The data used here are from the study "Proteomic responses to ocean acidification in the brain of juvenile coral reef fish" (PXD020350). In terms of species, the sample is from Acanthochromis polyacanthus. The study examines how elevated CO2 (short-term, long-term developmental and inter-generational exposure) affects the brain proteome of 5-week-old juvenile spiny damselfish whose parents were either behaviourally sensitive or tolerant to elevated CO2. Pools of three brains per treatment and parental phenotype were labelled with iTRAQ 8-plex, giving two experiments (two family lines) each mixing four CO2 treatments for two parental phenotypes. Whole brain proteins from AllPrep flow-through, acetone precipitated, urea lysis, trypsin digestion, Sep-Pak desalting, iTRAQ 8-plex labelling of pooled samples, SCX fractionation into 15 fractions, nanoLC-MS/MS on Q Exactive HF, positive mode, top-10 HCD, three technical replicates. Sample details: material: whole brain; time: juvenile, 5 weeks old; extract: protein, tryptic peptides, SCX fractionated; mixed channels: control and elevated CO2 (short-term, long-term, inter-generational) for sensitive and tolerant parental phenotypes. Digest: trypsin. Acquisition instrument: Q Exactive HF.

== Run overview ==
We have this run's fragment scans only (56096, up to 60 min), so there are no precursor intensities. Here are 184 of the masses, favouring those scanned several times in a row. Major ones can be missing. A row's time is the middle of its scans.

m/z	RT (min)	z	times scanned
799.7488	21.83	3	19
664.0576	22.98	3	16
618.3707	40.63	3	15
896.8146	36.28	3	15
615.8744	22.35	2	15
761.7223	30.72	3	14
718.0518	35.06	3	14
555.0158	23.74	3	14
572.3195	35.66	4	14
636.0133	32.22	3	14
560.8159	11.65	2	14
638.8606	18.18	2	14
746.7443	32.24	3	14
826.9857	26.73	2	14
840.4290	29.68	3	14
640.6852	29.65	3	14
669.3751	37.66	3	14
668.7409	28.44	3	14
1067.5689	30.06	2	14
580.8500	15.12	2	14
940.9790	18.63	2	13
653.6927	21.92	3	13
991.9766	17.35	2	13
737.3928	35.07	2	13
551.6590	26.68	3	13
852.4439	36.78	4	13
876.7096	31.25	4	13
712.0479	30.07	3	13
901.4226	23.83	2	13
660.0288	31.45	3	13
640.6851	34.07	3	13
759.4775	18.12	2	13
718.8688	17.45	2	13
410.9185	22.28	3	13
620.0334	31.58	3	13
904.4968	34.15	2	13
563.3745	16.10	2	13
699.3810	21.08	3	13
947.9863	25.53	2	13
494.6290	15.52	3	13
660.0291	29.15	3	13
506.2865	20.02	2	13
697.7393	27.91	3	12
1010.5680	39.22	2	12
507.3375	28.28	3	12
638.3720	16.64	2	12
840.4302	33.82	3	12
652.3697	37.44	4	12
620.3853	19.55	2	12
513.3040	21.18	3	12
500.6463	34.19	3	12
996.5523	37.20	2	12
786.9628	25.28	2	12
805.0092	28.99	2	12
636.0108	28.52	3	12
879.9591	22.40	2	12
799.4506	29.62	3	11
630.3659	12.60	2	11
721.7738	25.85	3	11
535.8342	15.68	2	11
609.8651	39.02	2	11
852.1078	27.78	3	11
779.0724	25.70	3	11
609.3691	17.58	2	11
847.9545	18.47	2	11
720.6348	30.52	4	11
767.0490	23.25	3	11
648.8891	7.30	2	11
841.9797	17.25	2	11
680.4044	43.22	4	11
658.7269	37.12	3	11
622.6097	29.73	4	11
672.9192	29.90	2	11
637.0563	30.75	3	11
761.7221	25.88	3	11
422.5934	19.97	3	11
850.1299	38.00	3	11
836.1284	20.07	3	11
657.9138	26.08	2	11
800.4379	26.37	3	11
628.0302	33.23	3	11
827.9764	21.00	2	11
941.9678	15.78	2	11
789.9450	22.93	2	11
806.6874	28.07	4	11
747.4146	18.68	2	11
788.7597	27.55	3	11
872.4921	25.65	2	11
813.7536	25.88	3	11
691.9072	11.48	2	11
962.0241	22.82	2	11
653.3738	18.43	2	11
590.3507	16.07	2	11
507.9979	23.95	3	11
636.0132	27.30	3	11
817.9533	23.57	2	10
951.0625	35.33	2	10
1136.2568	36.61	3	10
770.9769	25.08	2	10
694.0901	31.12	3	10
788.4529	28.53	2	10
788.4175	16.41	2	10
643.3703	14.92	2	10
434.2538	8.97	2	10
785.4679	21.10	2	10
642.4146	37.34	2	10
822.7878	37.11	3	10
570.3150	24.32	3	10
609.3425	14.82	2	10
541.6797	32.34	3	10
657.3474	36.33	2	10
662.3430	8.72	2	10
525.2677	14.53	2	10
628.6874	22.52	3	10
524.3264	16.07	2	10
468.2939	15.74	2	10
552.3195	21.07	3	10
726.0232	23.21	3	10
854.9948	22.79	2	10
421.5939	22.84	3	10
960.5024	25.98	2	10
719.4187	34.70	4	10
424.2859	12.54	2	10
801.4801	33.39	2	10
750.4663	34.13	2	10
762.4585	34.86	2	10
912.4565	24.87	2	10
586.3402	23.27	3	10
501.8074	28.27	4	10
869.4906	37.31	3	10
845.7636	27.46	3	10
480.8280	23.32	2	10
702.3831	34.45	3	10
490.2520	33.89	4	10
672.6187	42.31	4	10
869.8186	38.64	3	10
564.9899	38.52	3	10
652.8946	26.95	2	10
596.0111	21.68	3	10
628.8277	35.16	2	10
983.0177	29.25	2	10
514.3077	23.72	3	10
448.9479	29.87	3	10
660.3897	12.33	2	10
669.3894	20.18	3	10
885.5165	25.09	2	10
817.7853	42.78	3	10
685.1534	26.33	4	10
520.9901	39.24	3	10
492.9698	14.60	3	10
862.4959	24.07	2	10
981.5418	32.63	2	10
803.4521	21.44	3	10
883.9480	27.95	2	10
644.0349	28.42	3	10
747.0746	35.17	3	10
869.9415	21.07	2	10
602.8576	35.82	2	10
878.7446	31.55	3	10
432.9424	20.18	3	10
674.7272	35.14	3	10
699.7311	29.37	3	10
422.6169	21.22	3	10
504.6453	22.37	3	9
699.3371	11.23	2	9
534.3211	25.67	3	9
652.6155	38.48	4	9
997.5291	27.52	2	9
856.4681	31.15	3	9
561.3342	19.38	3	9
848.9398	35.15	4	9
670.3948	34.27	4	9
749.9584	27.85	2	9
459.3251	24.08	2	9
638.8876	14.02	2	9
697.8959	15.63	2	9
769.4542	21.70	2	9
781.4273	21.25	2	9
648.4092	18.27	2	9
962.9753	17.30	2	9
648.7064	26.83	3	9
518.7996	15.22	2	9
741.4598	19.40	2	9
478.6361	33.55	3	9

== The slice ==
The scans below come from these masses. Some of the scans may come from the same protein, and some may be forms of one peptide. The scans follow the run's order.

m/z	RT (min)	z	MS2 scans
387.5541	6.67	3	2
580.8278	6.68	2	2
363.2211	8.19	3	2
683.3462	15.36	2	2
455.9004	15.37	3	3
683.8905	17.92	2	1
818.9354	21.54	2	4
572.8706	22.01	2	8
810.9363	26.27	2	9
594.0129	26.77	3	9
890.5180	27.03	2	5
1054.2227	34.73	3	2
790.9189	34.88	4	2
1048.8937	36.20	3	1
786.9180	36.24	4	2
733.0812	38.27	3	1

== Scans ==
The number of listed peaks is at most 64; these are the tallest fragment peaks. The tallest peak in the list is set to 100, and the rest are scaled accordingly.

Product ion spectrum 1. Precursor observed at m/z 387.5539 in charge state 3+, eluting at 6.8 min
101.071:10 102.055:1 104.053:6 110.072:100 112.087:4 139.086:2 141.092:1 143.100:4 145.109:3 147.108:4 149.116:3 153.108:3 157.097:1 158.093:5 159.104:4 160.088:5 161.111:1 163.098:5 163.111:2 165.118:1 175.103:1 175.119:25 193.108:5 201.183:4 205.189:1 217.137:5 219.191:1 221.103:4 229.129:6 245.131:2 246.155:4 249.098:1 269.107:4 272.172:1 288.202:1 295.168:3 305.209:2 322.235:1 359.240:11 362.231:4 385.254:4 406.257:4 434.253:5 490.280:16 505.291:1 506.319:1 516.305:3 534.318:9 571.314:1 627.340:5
What each peak is: imm H 110.072, y1 175.119, y4 490.280, y3 359.240, imm Q 101.071, b2 534.318, imm M 104.053, y2-NH3 229.129, int MI-CO 217.137, y5 627.340, y1-NH3 158.093, y2 246.155, imm R-NH3 112.087, b1 406.257, int HM 269.107, b2-H2O 516.305, int MI 245.131, a2 506.319
Hits: {"[iTRAQ8plex]-TQHMIAR": "very high"}
From: Pyruvate kinase (A0A3Q1FJB1)

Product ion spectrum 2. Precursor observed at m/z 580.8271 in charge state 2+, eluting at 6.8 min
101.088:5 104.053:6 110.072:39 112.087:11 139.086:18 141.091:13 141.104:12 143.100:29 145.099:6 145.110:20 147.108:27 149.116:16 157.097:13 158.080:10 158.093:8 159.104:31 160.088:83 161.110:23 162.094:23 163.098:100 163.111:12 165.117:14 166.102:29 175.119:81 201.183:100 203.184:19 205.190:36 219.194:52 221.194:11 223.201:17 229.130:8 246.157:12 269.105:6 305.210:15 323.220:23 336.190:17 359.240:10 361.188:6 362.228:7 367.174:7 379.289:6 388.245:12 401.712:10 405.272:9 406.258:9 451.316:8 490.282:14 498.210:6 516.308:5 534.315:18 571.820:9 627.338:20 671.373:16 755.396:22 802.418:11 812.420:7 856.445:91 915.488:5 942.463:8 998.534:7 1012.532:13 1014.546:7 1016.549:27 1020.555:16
The same neutral mass as scan 1, at another charge and at about the same time. Recurring here: that scan's b1, b2, y1, y2, y3, y4 and y5.
What each peak is: y1 175.119, imm H 110.072, y6 755.396, y5 627.338, b2 534.315, b3 671.373, whole tag 305.210, y4 490.282, y2 246.157, b4 802.418, imm R-NH3 112.087, b4++ 401.712, y3 359.240, b1 406.258, precursor-H2O++ 571.820, y1-NH3 158.093, y2-NH3 229.130, imm M 104.053, b5 915.488, b2-H2O 516.308
Hits: {"[iTRAQ8plex]-TQHMIAR": "very high"}
From: Pyruvate kinase (A0A3Q1FJB1)

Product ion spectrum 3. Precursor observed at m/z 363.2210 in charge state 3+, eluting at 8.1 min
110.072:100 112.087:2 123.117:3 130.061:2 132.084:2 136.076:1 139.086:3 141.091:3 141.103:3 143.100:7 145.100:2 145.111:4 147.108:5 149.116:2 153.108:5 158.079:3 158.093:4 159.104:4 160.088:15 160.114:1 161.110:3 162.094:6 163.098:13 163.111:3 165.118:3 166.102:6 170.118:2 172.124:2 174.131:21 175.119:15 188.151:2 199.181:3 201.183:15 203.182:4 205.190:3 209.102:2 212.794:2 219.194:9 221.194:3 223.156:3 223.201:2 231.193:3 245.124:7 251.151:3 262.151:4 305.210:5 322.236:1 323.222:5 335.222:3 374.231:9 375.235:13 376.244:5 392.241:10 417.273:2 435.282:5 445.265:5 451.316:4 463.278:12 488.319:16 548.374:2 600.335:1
What each peak is: imm H 110.072, y4 488.319, y1 175.119, y3 375.235, b2 463.278, b1 392.241, y2-NH3 245.124, a2 435.282, whole tag 305.210, y2 262.151, y1-NH3 158.093, int HL 251.151, int HL-CO 223.156, imm R-NH3 112.087, int AH 209.102, b3 600.335
Hits: {"[iTRAQ8plex]-SAHLISR": "high", "[iTRAQ8plex]-SAHLLSR": "very low"}
Mass alone cannot separate the I and L versions.
From: Pyruvate kinase (A0A3Q1FJB1)

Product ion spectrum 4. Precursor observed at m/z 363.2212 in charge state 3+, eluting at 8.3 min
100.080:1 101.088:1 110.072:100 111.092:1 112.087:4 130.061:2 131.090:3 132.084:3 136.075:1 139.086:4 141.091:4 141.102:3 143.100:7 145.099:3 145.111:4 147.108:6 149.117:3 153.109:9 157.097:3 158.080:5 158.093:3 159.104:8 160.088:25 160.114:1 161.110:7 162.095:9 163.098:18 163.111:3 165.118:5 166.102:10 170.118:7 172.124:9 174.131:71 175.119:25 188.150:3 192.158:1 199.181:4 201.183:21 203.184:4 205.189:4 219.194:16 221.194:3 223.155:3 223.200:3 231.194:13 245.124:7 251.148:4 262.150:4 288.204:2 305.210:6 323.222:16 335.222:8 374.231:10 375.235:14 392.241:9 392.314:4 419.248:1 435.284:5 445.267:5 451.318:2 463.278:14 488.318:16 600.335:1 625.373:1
Same precursor as scan 3 and at about the same time. Shared peaks include scan 3's b1, b2, b3, y1, y2, y3 and y4.
What each peak is: imm H 110.072, y1 175.119, y4 488.318, y3 375.235, b2 463.278, b1 392.241, y2-NH3 245.124, whole tag 305.210, b2-H2O 445.267, a2 435.284, imm R-NH3 112.087, y2 262.150, y1-NH3 158.093, y5 625.373, b3 600.335
Hits: {"[iTRAQ8plex]-SAHLISR": "high", "[iTRAQ8plex]-SAHLLSR": "very low"}
Mass alone cannot separate the I and L versions.
From: Pyruvate kinase (A0A3Q1FJB1)

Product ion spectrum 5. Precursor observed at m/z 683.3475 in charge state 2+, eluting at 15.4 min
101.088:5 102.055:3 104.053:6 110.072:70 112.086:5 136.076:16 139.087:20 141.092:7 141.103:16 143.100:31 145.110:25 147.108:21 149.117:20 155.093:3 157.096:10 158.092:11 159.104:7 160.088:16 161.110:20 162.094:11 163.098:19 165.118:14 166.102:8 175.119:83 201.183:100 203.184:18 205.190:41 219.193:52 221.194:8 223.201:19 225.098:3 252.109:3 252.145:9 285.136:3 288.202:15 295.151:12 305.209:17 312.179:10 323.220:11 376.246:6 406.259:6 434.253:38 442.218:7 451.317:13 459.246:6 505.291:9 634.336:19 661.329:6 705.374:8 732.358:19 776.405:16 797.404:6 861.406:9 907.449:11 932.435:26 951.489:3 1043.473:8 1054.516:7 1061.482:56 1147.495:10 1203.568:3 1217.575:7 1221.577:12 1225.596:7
What each peak is: y1 175.119, imm H 110.072, b1 434.253, y8 932.435, b3 634.336, y6 732.358, b5 776.405, y2-NH3 295.151, y1-NH3 158.092, b6 907.449, y2 312.179, y7 861.406, b2 505.291, b4 705.374, y3-NH3 442.218, b7 1054.516, imm M 104.053, a1 406.259, y3 459.246, y5 661.329, imm R-NH3 112.086, imm E 102.055
Hits: {"[iTRAQ8plex]-EAEAAMFHR": "very high"}
From: Pyruvate kinase (A0A3Q1FJB1)

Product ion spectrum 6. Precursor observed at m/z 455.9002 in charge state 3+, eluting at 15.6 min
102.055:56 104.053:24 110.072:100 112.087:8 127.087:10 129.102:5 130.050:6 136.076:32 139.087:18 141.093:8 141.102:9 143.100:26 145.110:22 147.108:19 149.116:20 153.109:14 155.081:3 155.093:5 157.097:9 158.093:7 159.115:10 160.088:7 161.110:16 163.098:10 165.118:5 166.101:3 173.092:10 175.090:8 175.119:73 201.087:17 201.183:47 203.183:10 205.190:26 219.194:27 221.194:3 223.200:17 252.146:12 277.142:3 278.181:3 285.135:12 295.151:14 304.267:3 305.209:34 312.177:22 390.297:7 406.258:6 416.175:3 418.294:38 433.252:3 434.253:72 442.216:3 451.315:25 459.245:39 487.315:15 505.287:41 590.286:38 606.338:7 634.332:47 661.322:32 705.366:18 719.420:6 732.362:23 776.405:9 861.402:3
The same neutral mass as scan 5, at another charge and at about the same time. Recurring here: that scan's b4, b5, y1, y2, y3, y5, y6 and y7.
What each peak is: imm H 110.072, y1 175.119, b1 434.253, imm E 102.055, b3 634.332, b2 505.287, y3 459.245, y4 590.286, whole tag 305.209, y5 661.322, imm M 104.053, y6 732.362, y2 312.177, b4 705.366, int AE 201.087, y2-NH3 295.151, int FH 285.135, int AE-CO 173.092, b5 776.405, imm R-NH3 112.087, y1-NH3 158.093, a3 606.338, a1 406.258, y7 861.402, y3-NH3 442.216, int MFH 416.175
Hits: {"[iTRAQ8plex]-EAEAAMFHR": "very high"}
From: Pyruvate kinase (A0A3Q1FJB1)

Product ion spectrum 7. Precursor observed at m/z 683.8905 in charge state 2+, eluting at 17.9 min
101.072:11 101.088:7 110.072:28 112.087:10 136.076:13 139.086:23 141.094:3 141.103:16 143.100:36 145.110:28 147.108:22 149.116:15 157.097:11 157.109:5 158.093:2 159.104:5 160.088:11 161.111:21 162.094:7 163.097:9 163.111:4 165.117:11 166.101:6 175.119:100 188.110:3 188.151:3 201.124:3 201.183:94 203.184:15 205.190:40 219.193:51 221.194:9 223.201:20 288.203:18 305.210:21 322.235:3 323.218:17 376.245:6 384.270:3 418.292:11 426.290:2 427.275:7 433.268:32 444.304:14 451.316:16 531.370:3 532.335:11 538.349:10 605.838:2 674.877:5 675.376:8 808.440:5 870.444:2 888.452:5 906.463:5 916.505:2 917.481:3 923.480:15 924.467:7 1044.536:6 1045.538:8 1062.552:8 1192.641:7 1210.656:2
What each peak is: y1 175.119, b1 433.268, whole tag 305.210, b5 923.480, y3 444.304, imm Q 101.072, b2 532.335, imm R-NH3 112.087, precursor-NH3++ 675.376, y3-NH3 427.275, b7 1192.641, b4 808.440, precursor-H2O++ 674.877, b5-NH3 906.463, y1-H2O 157.109, y7-NH3 917.481, y3-H2O 426.290, y7-H2O 916.505, y1-NH3 158.093
Hits: {"[iTRAQ8plex]-QVFEDLRR": "very high"}
From: Pyruvate kinase (A0A3Q1FJB1)

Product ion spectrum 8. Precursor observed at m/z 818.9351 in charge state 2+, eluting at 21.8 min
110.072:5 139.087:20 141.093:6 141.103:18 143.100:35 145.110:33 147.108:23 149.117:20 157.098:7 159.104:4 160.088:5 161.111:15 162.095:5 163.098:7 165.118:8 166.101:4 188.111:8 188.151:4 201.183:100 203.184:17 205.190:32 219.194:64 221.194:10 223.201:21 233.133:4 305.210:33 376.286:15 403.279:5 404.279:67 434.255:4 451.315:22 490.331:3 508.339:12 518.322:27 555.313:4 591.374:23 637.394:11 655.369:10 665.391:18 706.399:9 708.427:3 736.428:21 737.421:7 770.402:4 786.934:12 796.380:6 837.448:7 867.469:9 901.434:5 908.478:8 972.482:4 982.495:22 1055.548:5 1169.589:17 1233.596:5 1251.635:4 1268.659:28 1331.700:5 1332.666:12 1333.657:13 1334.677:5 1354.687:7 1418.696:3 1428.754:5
What each peak is: b1 404.279, whole tag 305.210, b2 518.322, y3-CH4SO 591.374, y1 451.315, b6 982.495, b4 736.428, b3 665.391, y8-CH4SO 1169.589, a1 376.286, y2 508.339, precursor-CH4SO++ 786.934, a3 637.394, y3 655.369, b5 867.469, y4-CH4SO 706.399, y6-CH4SO 908.478, y5-CH4SO 837.448, y7-CH4SO 1055.548, y8 1233.596, y5 901.434, y6 972.482, y4 770.402, a2 490.331
Hits: {"[iTRAQ8plex]-VNFAMDM[Oxidation]GK[iTRAQ8plex]": "very high"}
From: Pyruvate kinase (A0A3Q1FJB1)

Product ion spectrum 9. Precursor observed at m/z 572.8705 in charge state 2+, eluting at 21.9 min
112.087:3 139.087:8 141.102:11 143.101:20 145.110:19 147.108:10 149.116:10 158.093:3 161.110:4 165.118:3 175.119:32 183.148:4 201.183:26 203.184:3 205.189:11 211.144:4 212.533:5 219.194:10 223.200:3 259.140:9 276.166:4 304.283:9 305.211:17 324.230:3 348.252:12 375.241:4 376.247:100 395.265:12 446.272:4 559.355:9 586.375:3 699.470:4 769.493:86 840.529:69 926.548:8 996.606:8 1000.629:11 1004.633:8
What each peak is: b1 376.247, y7 769.493, y1 175.119, whole tag 305.211, int PILA 395.265, a1 348.252, y2-NH3 259.140, y5 559.355, y4 446.272, y2 276.166, int PI 211.144, b4 699.470, int PI-CO 183.148, y1-NH3 158.093, int PIL 324.230, imm R-NH3 112.087
Hits: {"[iTRAQ8plex]-APILAVTR": "moderate", "[iTRAQ8plex]-APIIAVTR": "very low"}
Mass alone cannot separate the I and L versions.
From: Pyruvate kinase (A0A3Q1FJB1)

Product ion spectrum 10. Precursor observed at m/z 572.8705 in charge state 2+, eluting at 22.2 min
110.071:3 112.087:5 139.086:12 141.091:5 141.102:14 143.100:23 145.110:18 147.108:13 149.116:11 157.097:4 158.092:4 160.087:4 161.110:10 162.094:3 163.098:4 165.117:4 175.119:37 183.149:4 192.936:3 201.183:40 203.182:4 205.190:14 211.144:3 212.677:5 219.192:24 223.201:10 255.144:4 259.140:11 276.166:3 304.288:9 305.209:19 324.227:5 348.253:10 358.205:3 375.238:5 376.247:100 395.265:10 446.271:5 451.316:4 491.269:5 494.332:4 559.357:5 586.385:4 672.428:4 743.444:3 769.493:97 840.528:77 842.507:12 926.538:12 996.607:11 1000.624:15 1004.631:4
What each peak is: b1 376.247, y7 769.493, y1 175.119, y2-NH3 259.140, int PILA 395.265, a1 348.253, y3 375.238, int PIL 324.227, imm R-NH3 112.087, y4 446.271, y5 559.357, b3 586.385, int PILAV 494.332, y6 672.428, y1-NH3 158.092, y3-NH3 358.205, y2 276.166
Hits: {"[iTRAQ8plex]-APILAVTR": "moderate", "[iTRAQ8plex]-APIIAVTR": "very low"}
Mass alone cannot separate the I and L versions.
From: Pyruvate kinase (A0A3Q1FJB1)

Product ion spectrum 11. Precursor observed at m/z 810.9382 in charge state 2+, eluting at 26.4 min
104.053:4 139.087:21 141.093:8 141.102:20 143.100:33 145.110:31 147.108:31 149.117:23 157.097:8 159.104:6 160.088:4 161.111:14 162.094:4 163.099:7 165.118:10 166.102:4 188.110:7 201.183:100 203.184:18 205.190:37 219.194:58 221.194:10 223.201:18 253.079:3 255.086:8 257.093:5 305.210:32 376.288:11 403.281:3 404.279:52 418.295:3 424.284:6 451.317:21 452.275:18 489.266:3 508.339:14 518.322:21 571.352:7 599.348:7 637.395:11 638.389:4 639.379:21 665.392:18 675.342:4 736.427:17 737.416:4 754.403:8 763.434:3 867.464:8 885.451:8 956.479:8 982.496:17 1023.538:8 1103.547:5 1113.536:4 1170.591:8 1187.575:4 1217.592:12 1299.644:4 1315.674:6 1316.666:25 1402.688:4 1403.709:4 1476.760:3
Against scan 8, the neutral mass is about 15.99 Da lighter. The peaks in common include that scan's b1, b2, b3, b4, b5, b6, y1 and y2. Shifted by that mass: that scan's y3 to 639.379, y4 to 754.403, y5 to 885.451, y6 to 956.479, y8 to 1217.592.
What each peak is: b1 404.279, whole tag 305.210, y1 451.317, y3 639.379, b2 518.322, b3 665.392, b4 736.427, b6 982.496, y2 508.339, y8 1217.592, a3 637.395, a1 376.288, y5 885.451, y4 754.403, b5 867.464, y6 956.479, y7 1103.547, b7 1113.536, imm M 104.053
Hits: {"[iTRAQ8plex]-VNFAMDMGK[iTRAQ8plex]": "very high"}
From: Pyruvate kinase (A0A3Q1FJB1)

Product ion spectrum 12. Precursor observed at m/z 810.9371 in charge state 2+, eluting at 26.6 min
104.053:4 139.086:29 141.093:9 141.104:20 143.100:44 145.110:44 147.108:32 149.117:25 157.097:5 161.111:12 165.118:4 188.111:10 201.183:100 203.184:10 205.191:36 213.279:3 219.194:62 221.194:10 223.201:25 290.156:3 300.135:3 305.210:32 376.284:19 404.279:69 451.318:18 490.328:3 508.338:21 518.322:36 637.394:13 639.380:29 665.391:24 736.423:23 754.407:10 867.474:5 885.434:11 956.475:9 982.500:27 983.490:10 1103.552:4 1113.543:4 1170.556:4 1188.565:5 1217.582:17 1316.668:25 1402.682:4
Same precursor as scan 11 and at about the same time. Recurring here: scan 11's y1, y2, y3, y4, y5, y6, y7 and y8.
What each peak is: b1 404.279, b2 518.322, whole tag 305.210, y3 639.380, b6 982.500, b3 665.391, b4 736.423, y2 508.338, a1 376.284, y1 451.318, y8 1217.582, a3 637.394, y5 885.434, y4 754.407, y6 956.475, b5 867.474, b8 1170.556, y7 1103.552, imm M 104.053, b7 1113.543, a2 490.328
Hits: {"[iTRAQ8plex]-VNFAMDMGK[iTRAQ8plex]": "very high"}
From: Pyruvate kinase (A0A3Q1FJB1)

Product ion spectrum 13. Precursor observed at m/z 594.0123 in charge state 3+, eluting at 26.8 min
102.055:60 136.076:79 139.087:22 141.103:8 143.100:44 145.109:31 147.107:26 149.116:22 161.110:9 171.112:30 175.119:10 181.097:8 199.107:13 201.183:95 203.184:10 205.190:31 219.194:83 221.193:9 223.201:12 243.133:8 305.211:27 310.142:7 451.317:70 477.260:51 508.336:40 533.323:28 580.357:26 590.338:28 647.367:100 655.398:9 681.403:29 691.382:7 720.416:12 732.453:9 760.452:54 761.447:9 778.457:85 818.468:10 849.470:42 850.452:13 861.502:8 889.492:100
What each peak is: b6 889.492, b4 647.367, y4 778.457, y1 451.317, imm E 102.055, b5 760.452, b2 477.260, int LG 171.112, y3 681.403, b3 590.338, whole tag 305.211, y2 580.357, int PT 199.107, a5 732.453, int PT-H2O 181.097, int IE 243.133
Hits: {"[iTRAQ8plex]-GDLGIEIPTEK[iTRAQ8plex]": "very high"}
From: Pyruvate kinase (A0A3Q1FJB1)

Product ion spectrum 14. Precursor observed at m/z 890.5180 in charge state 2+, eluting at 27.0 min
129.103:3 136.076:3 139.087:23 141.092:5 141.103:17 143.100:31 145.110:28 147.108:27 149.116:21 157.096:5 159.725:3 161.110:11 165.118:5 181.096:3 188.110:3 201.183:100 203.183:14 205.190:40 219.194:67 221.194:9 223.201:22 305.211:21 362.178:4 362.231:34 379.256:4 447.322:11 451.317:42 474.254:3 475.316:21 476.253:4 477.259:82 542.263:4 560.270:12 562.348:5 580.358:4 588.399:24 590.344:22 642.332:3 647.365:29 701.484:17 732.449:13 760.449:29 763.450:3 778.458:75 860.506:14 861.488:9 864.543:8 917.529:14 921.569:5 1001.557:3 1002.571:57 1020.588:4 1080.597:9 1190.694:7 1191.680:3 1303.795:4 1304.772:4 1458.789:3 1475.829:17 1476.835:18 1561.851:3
Same neutral mass as scan 13, at another charge and at about the same time. The peaks in common include that scan's b2, b3, b4, b5, y1, y2 and y4.
What each peak is: b2 477.259, y4 778.458, b7 1002.571, y1 451.317, b1 362.231, b5 760.449, b4 647.365, b3 590.344, whole tag 305.211, a5 732.449, y8 1190.694, a3 562.348, y6 1020.588, y2 580.358
Hits: {"[iTRAQ8plex]-GDLGIEIPTEK[iTRAQ8plex]": "very high"}
From: Pyruvate kinase (A0A3Q1FJB1)

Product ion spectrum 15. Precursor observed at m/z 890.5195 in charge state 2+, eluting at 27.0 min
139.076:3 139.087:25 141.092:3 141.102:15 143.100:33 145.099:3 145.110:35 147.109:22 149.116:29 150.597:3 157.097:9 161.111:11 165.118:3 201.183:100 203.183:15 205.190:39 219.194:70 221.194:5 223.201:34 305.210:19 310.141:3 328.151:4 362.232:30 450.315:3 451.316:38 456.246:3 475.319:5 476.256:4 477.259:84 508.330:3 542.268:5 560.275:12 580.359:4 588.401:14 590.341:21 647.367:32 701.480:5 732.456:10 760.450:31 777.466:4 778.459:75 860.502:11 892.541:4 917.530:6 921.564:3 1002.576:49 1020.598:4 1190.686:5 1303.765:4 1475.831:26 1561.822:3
Same precursor as scan 14 and at about the same time. Recurring here: scan 14's b4, b5, b7, y1, y2, y4, y6 and y8.
What each peak is: b2 477.259, y4 778.459, b7 1002.576, y1 451.316, b4 647.367, b5 760.450, b1 362.232, b3 590.341, whole tag 305.210, a5 732.456, y8 1190.686, y6 1020.598, y2 580.359, y9 1303.765, int PTE 328.151, int PTE-H2O 310.141
Hits: {"[iTRAQ8plex]-GDLGIEIPTEK[iTRAQ8plex]": "very high"}
From: Pyruvate kinase (A0A3Q1FJB1)

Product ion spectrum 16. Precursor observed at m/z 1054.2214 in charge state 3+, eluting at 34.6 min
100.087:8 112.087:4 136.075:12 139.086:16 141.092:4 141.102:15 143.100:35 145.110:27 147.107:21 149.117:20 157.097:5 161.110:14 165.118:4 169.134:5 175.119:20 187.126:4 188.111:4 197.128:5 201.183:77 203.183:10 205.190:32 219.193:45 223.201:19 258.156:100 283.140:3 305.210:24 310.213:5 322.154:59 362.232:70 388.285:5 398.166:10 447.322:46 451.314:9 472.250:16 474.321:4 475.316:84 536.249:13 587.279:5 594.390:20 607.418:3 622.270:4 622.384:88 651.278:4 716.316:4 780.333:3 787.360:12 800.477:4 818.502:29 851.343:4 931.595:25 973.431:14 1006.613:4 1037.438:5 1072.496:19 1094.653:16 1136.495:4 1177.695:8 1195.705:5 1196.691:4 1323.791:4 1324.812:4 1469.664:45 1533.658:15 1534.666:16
What each peak is: y2-CH4SO 258.156, b3 622.384, b2 475.316, b1 362.232, y2 322.154, a2 447.322, y13-CH4SO 1469.664, b5 818.502, b6 931.595, whole tag 305.210, a3 594.390, y1 175.119, y4-CH4SO 472.250, y13 M+1 1534.666, b7 1094.653, y13 1533.658, y8-CH4SO 973.431, y4 536.249, imm Y 136.075, y7-CH4SO 787.360, int PAND 398.166, b8-H2O 1177.695, y5-CH4SO 587.279, int PV-CO 169.134, int PVL 310.213, y8 1037.438, b8 1195.705, int PV 197.128, y9 1136.495, imm R-NH3 112.087, y5 651.278, y7 851.343, y6-CH4SO 716.316, int PAN 283.140, y6 780.333
Hits: {"[iTRAQ8plex]-GIFPVLYTK[iTRAQ8plex]PANDVWAEDVDM[Oxidation]R": "very high"}
From: Pyruvate kinase (A0A3Q1FJB1)

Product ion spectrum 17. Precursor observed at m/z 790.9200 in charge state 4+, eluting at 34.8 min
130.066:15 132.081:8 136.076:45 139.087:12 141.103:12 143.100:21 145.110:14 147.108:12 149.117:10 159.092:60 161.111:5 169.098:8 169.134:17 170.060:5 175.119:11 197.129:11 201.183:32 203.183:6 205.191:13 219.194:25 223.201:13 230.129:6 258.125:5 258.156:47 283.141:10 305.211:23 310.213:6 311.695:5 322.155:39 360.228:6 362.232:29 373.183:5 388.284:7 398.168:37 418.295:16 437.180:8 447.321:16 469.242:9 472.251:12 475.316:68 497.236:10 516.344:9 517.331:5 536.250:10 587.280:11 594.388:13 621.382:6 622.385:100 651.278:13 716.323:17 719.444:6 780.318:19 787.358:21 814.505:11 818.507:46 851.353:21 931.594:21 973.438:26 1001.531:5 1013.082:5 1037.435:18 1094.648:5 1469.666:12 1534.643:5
Same neutral mass as scan 16, at another charge and at about the same time. The peaks in common include that scan's b7, y1, y2, y4, y5, y6, y7 and y8.
What each peak is: b3 622.385, b2 475.316, imm W 159.092, y2-CH4SO 258.156, b5 818.507, imm Y 136.076, y2 322.155, int PAND 398.168, b1 362.232, y8-CH4SO 973.438, whole tag 305.211, b6 931.594, y7 851.353, y7-CH4SO 787.358, y6 780.318, y8 1037.435, int PV-CO 169.134, y6-CH4SO 716.323, a2 447.321, y5 651.278, a3 594.388, y13-CH4SO 1469.666, y4-CH4SO 472.251, int PA-CO 141.103, y1 175.119, b9++ 814.505, int PV 197.129, y5-CH4SO 587.280, y4 536.250, int PAN 283.141, int PANDV 497.236, y3 437.180, int PA 169.098, b4 719.444, int WA-CO 230.129, int PVL 310.213, b7 1094.648, int WA 258.125, b13++ 1013.082, y3-CH4SO 373.183
Hits: {"[iTRAQ8plex]-GIFPVLYTK[iTRAQ8plex]PANDVWAEDVDM[Oxidation]R": "very high"}
From: Pyruvate kinase (A0A3Q1FJB1)

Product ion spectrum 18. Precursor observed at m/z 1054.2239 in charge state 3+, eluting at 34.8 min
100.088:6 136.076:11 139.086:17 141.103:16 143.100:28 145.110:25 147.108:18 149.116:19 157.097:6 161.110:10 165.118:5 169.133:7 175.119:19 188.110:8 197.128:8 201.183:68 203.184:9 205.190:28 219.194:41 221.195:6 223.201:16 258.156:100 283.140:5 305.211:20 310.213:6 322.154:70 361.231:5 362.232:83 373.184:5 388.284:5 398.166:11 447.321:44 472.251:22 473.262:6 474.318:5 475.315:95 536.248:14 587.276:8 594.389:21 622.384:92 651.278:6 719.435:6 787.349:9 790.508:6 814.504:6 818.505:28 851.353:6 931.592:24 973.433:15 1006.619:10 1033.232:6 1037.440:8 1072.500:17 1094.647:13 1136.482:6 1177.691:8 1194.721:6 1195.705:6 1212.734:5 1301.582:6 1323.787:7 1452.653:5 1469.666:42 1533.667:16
The same neutral mass as scan 17, at another charge and at about the same time. Recurring here: that scan's b7, b9++, y1, y2, y4, y5, y7 and y8.
What each peak is: y2-CH4SO 258.156, b2 475.315, b3 622.384, b1 362.232, y2 322.154, a2 447.321, y13-CH4SO 1469.666, b5 818.505, b6 931.592, y4-CH4SO 472.251, a3 594.389, whole tag 305.211, y1 175.119, y9-CH4SO 1072.500, y13 1533.667, y8-CH4SO 973.433, y4 536.248, b7 1094.647, imm Y 136.076, int PAND 398.166, int PVLYTK[iTRAQ8plex] 1006.619, y5-CH4SO 587.276, int PV 197.128, b8-H2O 1177.691, y8 1037.440, int PV-CO 169.133, a5 790.508, int PVL 310.213, y9 1136.482, b8 1195.705, b9++ 814.504, y7 851.353, b4 719.435, y5 651.278, y3-CH4SO 373.184, int PAN 283.140
Hits: {"[iTRAQ8plex]-GIFPVLYTK[iTRAQ8plex]PANDVWAEDVDM[Oxidation]R": "very high"}
From: Pyruvate kinase (A0A3Q1FJB1)

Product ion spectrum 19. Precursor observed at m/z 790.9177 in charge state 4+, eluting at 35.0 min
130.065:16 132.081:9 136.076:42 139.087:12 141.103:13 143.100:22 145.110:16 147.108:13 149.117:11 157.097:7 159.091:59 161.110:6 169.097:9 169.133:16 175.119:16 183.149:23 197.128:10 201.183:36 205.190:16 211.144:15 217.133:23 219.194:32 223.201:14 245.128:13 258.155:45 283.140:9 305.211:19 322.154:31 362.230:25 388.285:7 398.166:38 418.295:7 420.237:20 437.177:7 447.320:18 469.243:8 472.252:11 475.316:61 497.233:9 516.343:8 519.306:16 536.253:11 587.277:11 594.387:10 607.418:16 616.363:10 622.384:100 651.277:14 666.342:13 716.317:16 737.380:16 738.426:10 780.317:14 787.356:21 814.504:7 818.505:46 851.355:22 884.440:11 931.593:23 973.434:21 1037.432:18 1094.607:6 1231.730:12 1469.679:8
Same neutral mass as scan 16, in a different charge state and at about the same time. Recurring here: scan 16's b6, y1, y2, y4, y5, y6, y7 and y8.
What each peak is: b3 622.384, b2 475.316, imm W 159.091, b5 818.505, y2-CH4SO 258.155, imm Y 136.076, int PAND 398.166, y2 322.154, b1 362.230, int FP-CO 217.133, b6 931.593, y7 851.355, y8-CH4SO 973.434, y7-CH4SO 787.356, whole tag 305.211, y8 1037.432, a2 447.320, int PV-CO 169.133, y1 175.119, y6-CH4SO 716.317, y6 780.317, y5 651.277, int PA-CO 141.103, int FP 245.128, y5-CH4SO 587.277, y4 536.253, y4-CH4SO 472.252, a3 594.387, int PV 197.128, int PANDV 497.233, int PA 169.097, int PAN 283.140, y3 437.177, b9++ 814.504
Hits: {"[iTRAQ8plex]-GIFPVLYTK[iTRAQ8plex]PANDVWAEDVDM[Oxidation]R": "very high"}
From: Pyruvate kinase (A0A3Q1FJB1)

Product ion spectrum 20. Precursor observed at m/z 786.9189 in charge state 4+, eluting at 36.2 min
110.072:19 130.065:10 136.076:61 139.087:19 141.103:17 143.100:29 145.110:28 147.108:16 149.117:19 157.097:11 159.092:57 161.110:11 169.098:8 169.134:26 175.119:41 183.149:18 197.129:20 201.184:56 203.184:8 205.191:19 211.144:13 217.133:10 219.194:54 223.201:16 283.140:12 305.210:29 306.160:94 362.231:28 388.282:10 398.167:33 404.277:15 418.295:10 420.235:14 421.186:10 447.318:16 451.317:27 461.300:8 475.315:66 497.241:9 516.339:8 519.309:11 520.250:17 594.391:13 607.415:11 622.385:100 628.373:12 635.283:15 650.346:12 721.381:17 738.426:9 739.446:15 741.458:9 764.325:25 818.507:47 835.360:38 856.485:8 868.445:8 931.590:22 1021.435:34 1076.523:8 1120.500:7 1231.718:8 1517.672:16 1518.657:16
Relative to scan 19, the neutral mass is about 16.00 Da lighter. Shared peaks include that scan's b1, b2, b3, b5, b6 and y1. Moved by the same mass: that scan's y2 to 306.160, y3 to 421.186, y4 to 520.250, y5 to 635.283, y6 to 764.325.
What each peak is: b3 622.385, y2 306.160, b2 475.315, imm Y 136.076, imm W 159.092, b5 818.507, y1 175.119, y7 835.360, y8 1021.435, int PAND 398.167, whole tag 305.210, b1 362.231, int PV-CO 169.134, y6 764.325, b6 931.590, int PV 197.129, y4 520.250, int PA-CO 141.103, a2 447.318, y13 1517.672, y5 635.283, a3 594.391, int PAN 283.140, y3 421.186, int PA 169.098, y9 1120.500
Hits: {"[iTRAQ8plex]-GIFPVLYTK[iTRAQ8plex]PANDVWAEDVDMR": "very high"}
From: Pyruvate kinase (A0A3Q1FJB1)

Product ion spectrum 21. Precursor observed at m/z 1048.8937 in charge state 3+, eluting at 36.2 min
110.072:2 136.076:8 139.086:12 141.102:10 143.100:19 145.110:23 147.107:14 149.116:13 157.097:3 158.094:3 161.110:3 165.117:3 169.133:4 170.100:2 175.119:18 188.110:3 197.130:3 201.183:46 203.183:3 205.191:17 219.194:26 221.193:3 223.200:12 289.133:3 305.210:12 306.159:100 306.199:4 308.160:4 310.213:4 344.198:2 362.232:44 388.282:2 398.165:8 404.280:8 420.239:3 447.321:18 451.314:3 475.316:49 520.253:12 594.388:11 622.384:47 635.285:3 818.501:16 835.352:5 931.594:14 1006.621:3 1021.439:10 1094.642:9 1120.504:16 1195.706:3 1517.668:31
The same neutral mass as scan 20, in a different charge state and at about the same time. The peaks in common include scan 20's y1, y2, y4, y5, y7, y8, y9 and y13.
What each peak is: y2 306.159, b2 475.316, b3 622.384, b1 362.232, y13 1517.668, y1 175.119, a2 447.321, y9 1120.504, b5 818.501, b6 931.594, y4 520.253, whole tag 305.210, a3 594.388, y8 1021.439, b7 1094.642, imm Y 136.076, int PAND 398.165, y7 835.352, int PVL 310.213, int PV-CO 169.133, y2-NH3 289.133, b8 1195.706, int PVLYTK[iTRAQ8plex] 1006.621, y5 635.285, int PV 197.130, y1-NH3 158.094, int FPV 344.198
Hits: {"[iTRAQ8plex]-GIFPVLYTK[iTRAQ8plex]PANDVWAEDVDMR": "very high"}
From: Pyruvate kinase (A0A3Q1FJB1)

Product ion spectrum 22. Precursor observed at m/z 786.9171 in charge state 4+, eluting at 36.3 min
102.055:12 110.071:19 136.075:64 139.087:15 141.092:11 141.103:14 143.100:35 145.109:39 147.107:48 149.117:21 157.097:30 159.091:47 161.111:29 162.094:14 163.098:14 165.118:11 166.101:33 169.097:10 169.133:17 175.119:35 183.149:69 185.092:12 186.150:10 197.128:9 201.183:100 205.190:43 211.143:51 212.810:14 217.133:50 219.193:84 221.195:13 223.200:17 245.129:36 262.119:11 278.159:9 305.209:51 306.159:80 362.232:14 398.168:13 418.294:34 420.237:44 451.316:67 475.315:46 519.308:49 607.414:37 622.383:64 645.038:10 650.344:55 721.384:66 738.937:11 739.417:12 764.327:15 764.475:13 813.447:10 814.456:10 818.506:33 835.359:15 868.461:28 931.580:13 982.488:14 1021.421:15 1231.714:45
Same precursor as scan 20 and at about the same time. Recurring here: scan 20's b3, b5, b6, y1, y2, y6, y7 and y8.
What each peak is: y2 306.159, b3 622.383, imm Y 136.075, whole tag 305.209, imm W 159.091, b2 475.315, y1 175.119, b5 818.506, y7 835.359, y8 1021.421, y6 764.327, b1 362.232, b6 931.580, int PAND 398.168, imm E 102.055
Hits: {"[iTRAQ8plex]-GIFPVLYTK[iTRAQ8plex]PANDVWAEDVDMR": "high"}
From: Pyruvate kinase (A0A3Q1FJB1)

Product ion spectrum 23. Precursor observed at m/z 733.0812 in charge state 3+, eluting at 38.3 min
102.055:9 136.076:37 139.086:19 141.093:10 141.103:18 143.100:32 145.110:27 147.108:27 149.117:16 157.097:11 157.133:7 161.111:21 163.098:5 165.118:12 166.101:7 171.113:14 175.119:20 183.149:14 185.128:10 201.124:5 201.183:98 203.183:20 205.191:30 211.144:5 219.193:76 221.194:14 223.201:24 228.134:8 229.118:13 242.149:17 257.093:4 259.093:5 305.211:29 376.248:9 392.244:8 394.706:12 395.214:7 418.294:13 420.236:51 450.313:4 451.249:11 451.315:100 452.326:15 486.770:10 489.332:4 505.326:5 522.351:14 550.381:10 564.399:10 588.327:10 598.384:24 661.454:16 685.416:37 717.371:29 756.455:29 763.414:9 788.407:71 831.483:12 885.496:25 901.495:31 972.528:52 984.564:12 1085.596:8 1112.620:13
What each peak is: y1 451.315, b5 788.407, b7 972.528, b1 420.236, y3 685.416, b6 901.495, whole tag 305.211, b4 717.371, y4 756.455, y5 885.496, y2 598.384, int AIG 242.149, y8 1112.620, y6 984.564, b3 588.327, imm E 102.055, a1 392.244, int GAV 228.134
Hits: {"[iTRAQ8plex]-DPAEAIAIGAVEASFK[iTRAQ8plex]": "very high"}
From: Pyruvate kinase (A0A3Q1FJB1)

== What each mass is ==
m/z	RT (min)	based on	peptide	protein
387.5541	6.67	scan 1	[iTRAQ8plex]-TQHMIAR	Pyruvate kinase (A0A3Q1FJB1)
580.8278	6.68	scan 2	[iTRAQ8plex]-TQHMIAR	Pyruvate kinase (A0A3Q1FJB1)
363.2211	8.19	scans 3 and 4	[iTRAQ8plex]-SAHLISR	Pyruvate kinase (A0A3Q1FJB1)
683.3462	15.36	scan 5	[iTRAQ8plex]-EAEAAMFHR	Pyruvate kinase (A0A3Q1FJB1)
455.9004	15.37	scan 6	[iTRAQ8plex]-EAEAAMFHR	Pyruvate kinase (A0A3Q1FJB1)
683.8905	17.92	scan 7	[iTRAQ8plex]-QVFEDLRR	Pyruvate kinase (A0A3Q1FJB1)
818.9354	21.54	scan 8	[iTRAQ8plex]-VNFAMDM[Oxidation]GK[iTRAQ8plex]	Pyruvate kinase (A0A3Q1FJB1)
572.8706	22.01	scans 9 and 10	[iTRAQ8plex]-APILAVTR (I or L uncertain)	Pyruvate kinase (A0A3Q1FJB1)
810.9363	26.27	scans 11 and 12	[iTRAQ8plex]-VNFAMDMGK[iTRAQ8plex]	Pyruvate kinase (A0A3Q1FJB1)
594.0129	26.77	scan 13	[iTRAQ8plex]-GDLGIEIPTEK[iTRAQ8plex]	Pyruvate kinase (A0A3Q1FJB1)
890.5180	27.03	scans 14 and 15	[iTRAQ8plex]-GDLGIEIPTEK[iTRAQ8plex]	Pyruvate kinase (A0A3Q1FJB1)
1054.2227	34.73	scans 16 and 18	[iTRAQ8plex]-GIFPVLYTK[iTRAQ8plex]PANDVWAEDVDM[Oxidation]R	Pyruvate kinase (A0A3Q1FJB1)
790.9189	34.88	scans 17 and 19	[iTRAQ8plex]-GIFPVLYTK[iTRAQ8plex]PANDVWAEDVDM[Oxidation]R	Pyruvate kinase (A0A3Q1FJB1)
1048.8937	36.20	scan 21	[iTRAQ8plex]-GIFPVLYTK[iTRAQ8plex]PANDVWAEDVDMR	Pyruvate kinase (A0A3Q1FJB1)
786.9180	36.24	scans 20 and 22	[iTRAQ8plex]-GIFPVLYTK[iTRAQ8plex]PANDVWAEDVDMR	Pyruvate kinase (A0A3Q1FJB1)
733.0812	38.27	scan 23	[iTRAQ8plex]-DPAEAIAIGAVEASFK[iTRAQ8plex]	Pyruvate kinase (A0A3Q1FJB1)

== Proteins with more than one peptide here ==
- Scans 1, 2, 3, 4, 5, 6, 7, 8, 9, 10, 11, 12, 13, 14, 15, 16, 17, 18, 19, 20, 21, 22 and 23: 9 peptides of Pyruvate kinase (A0A3Q1FJB1). These scans cover residues 296-306, 378-401, 408-423, 438-444, 449-456 and 469-499 of its 532 residues.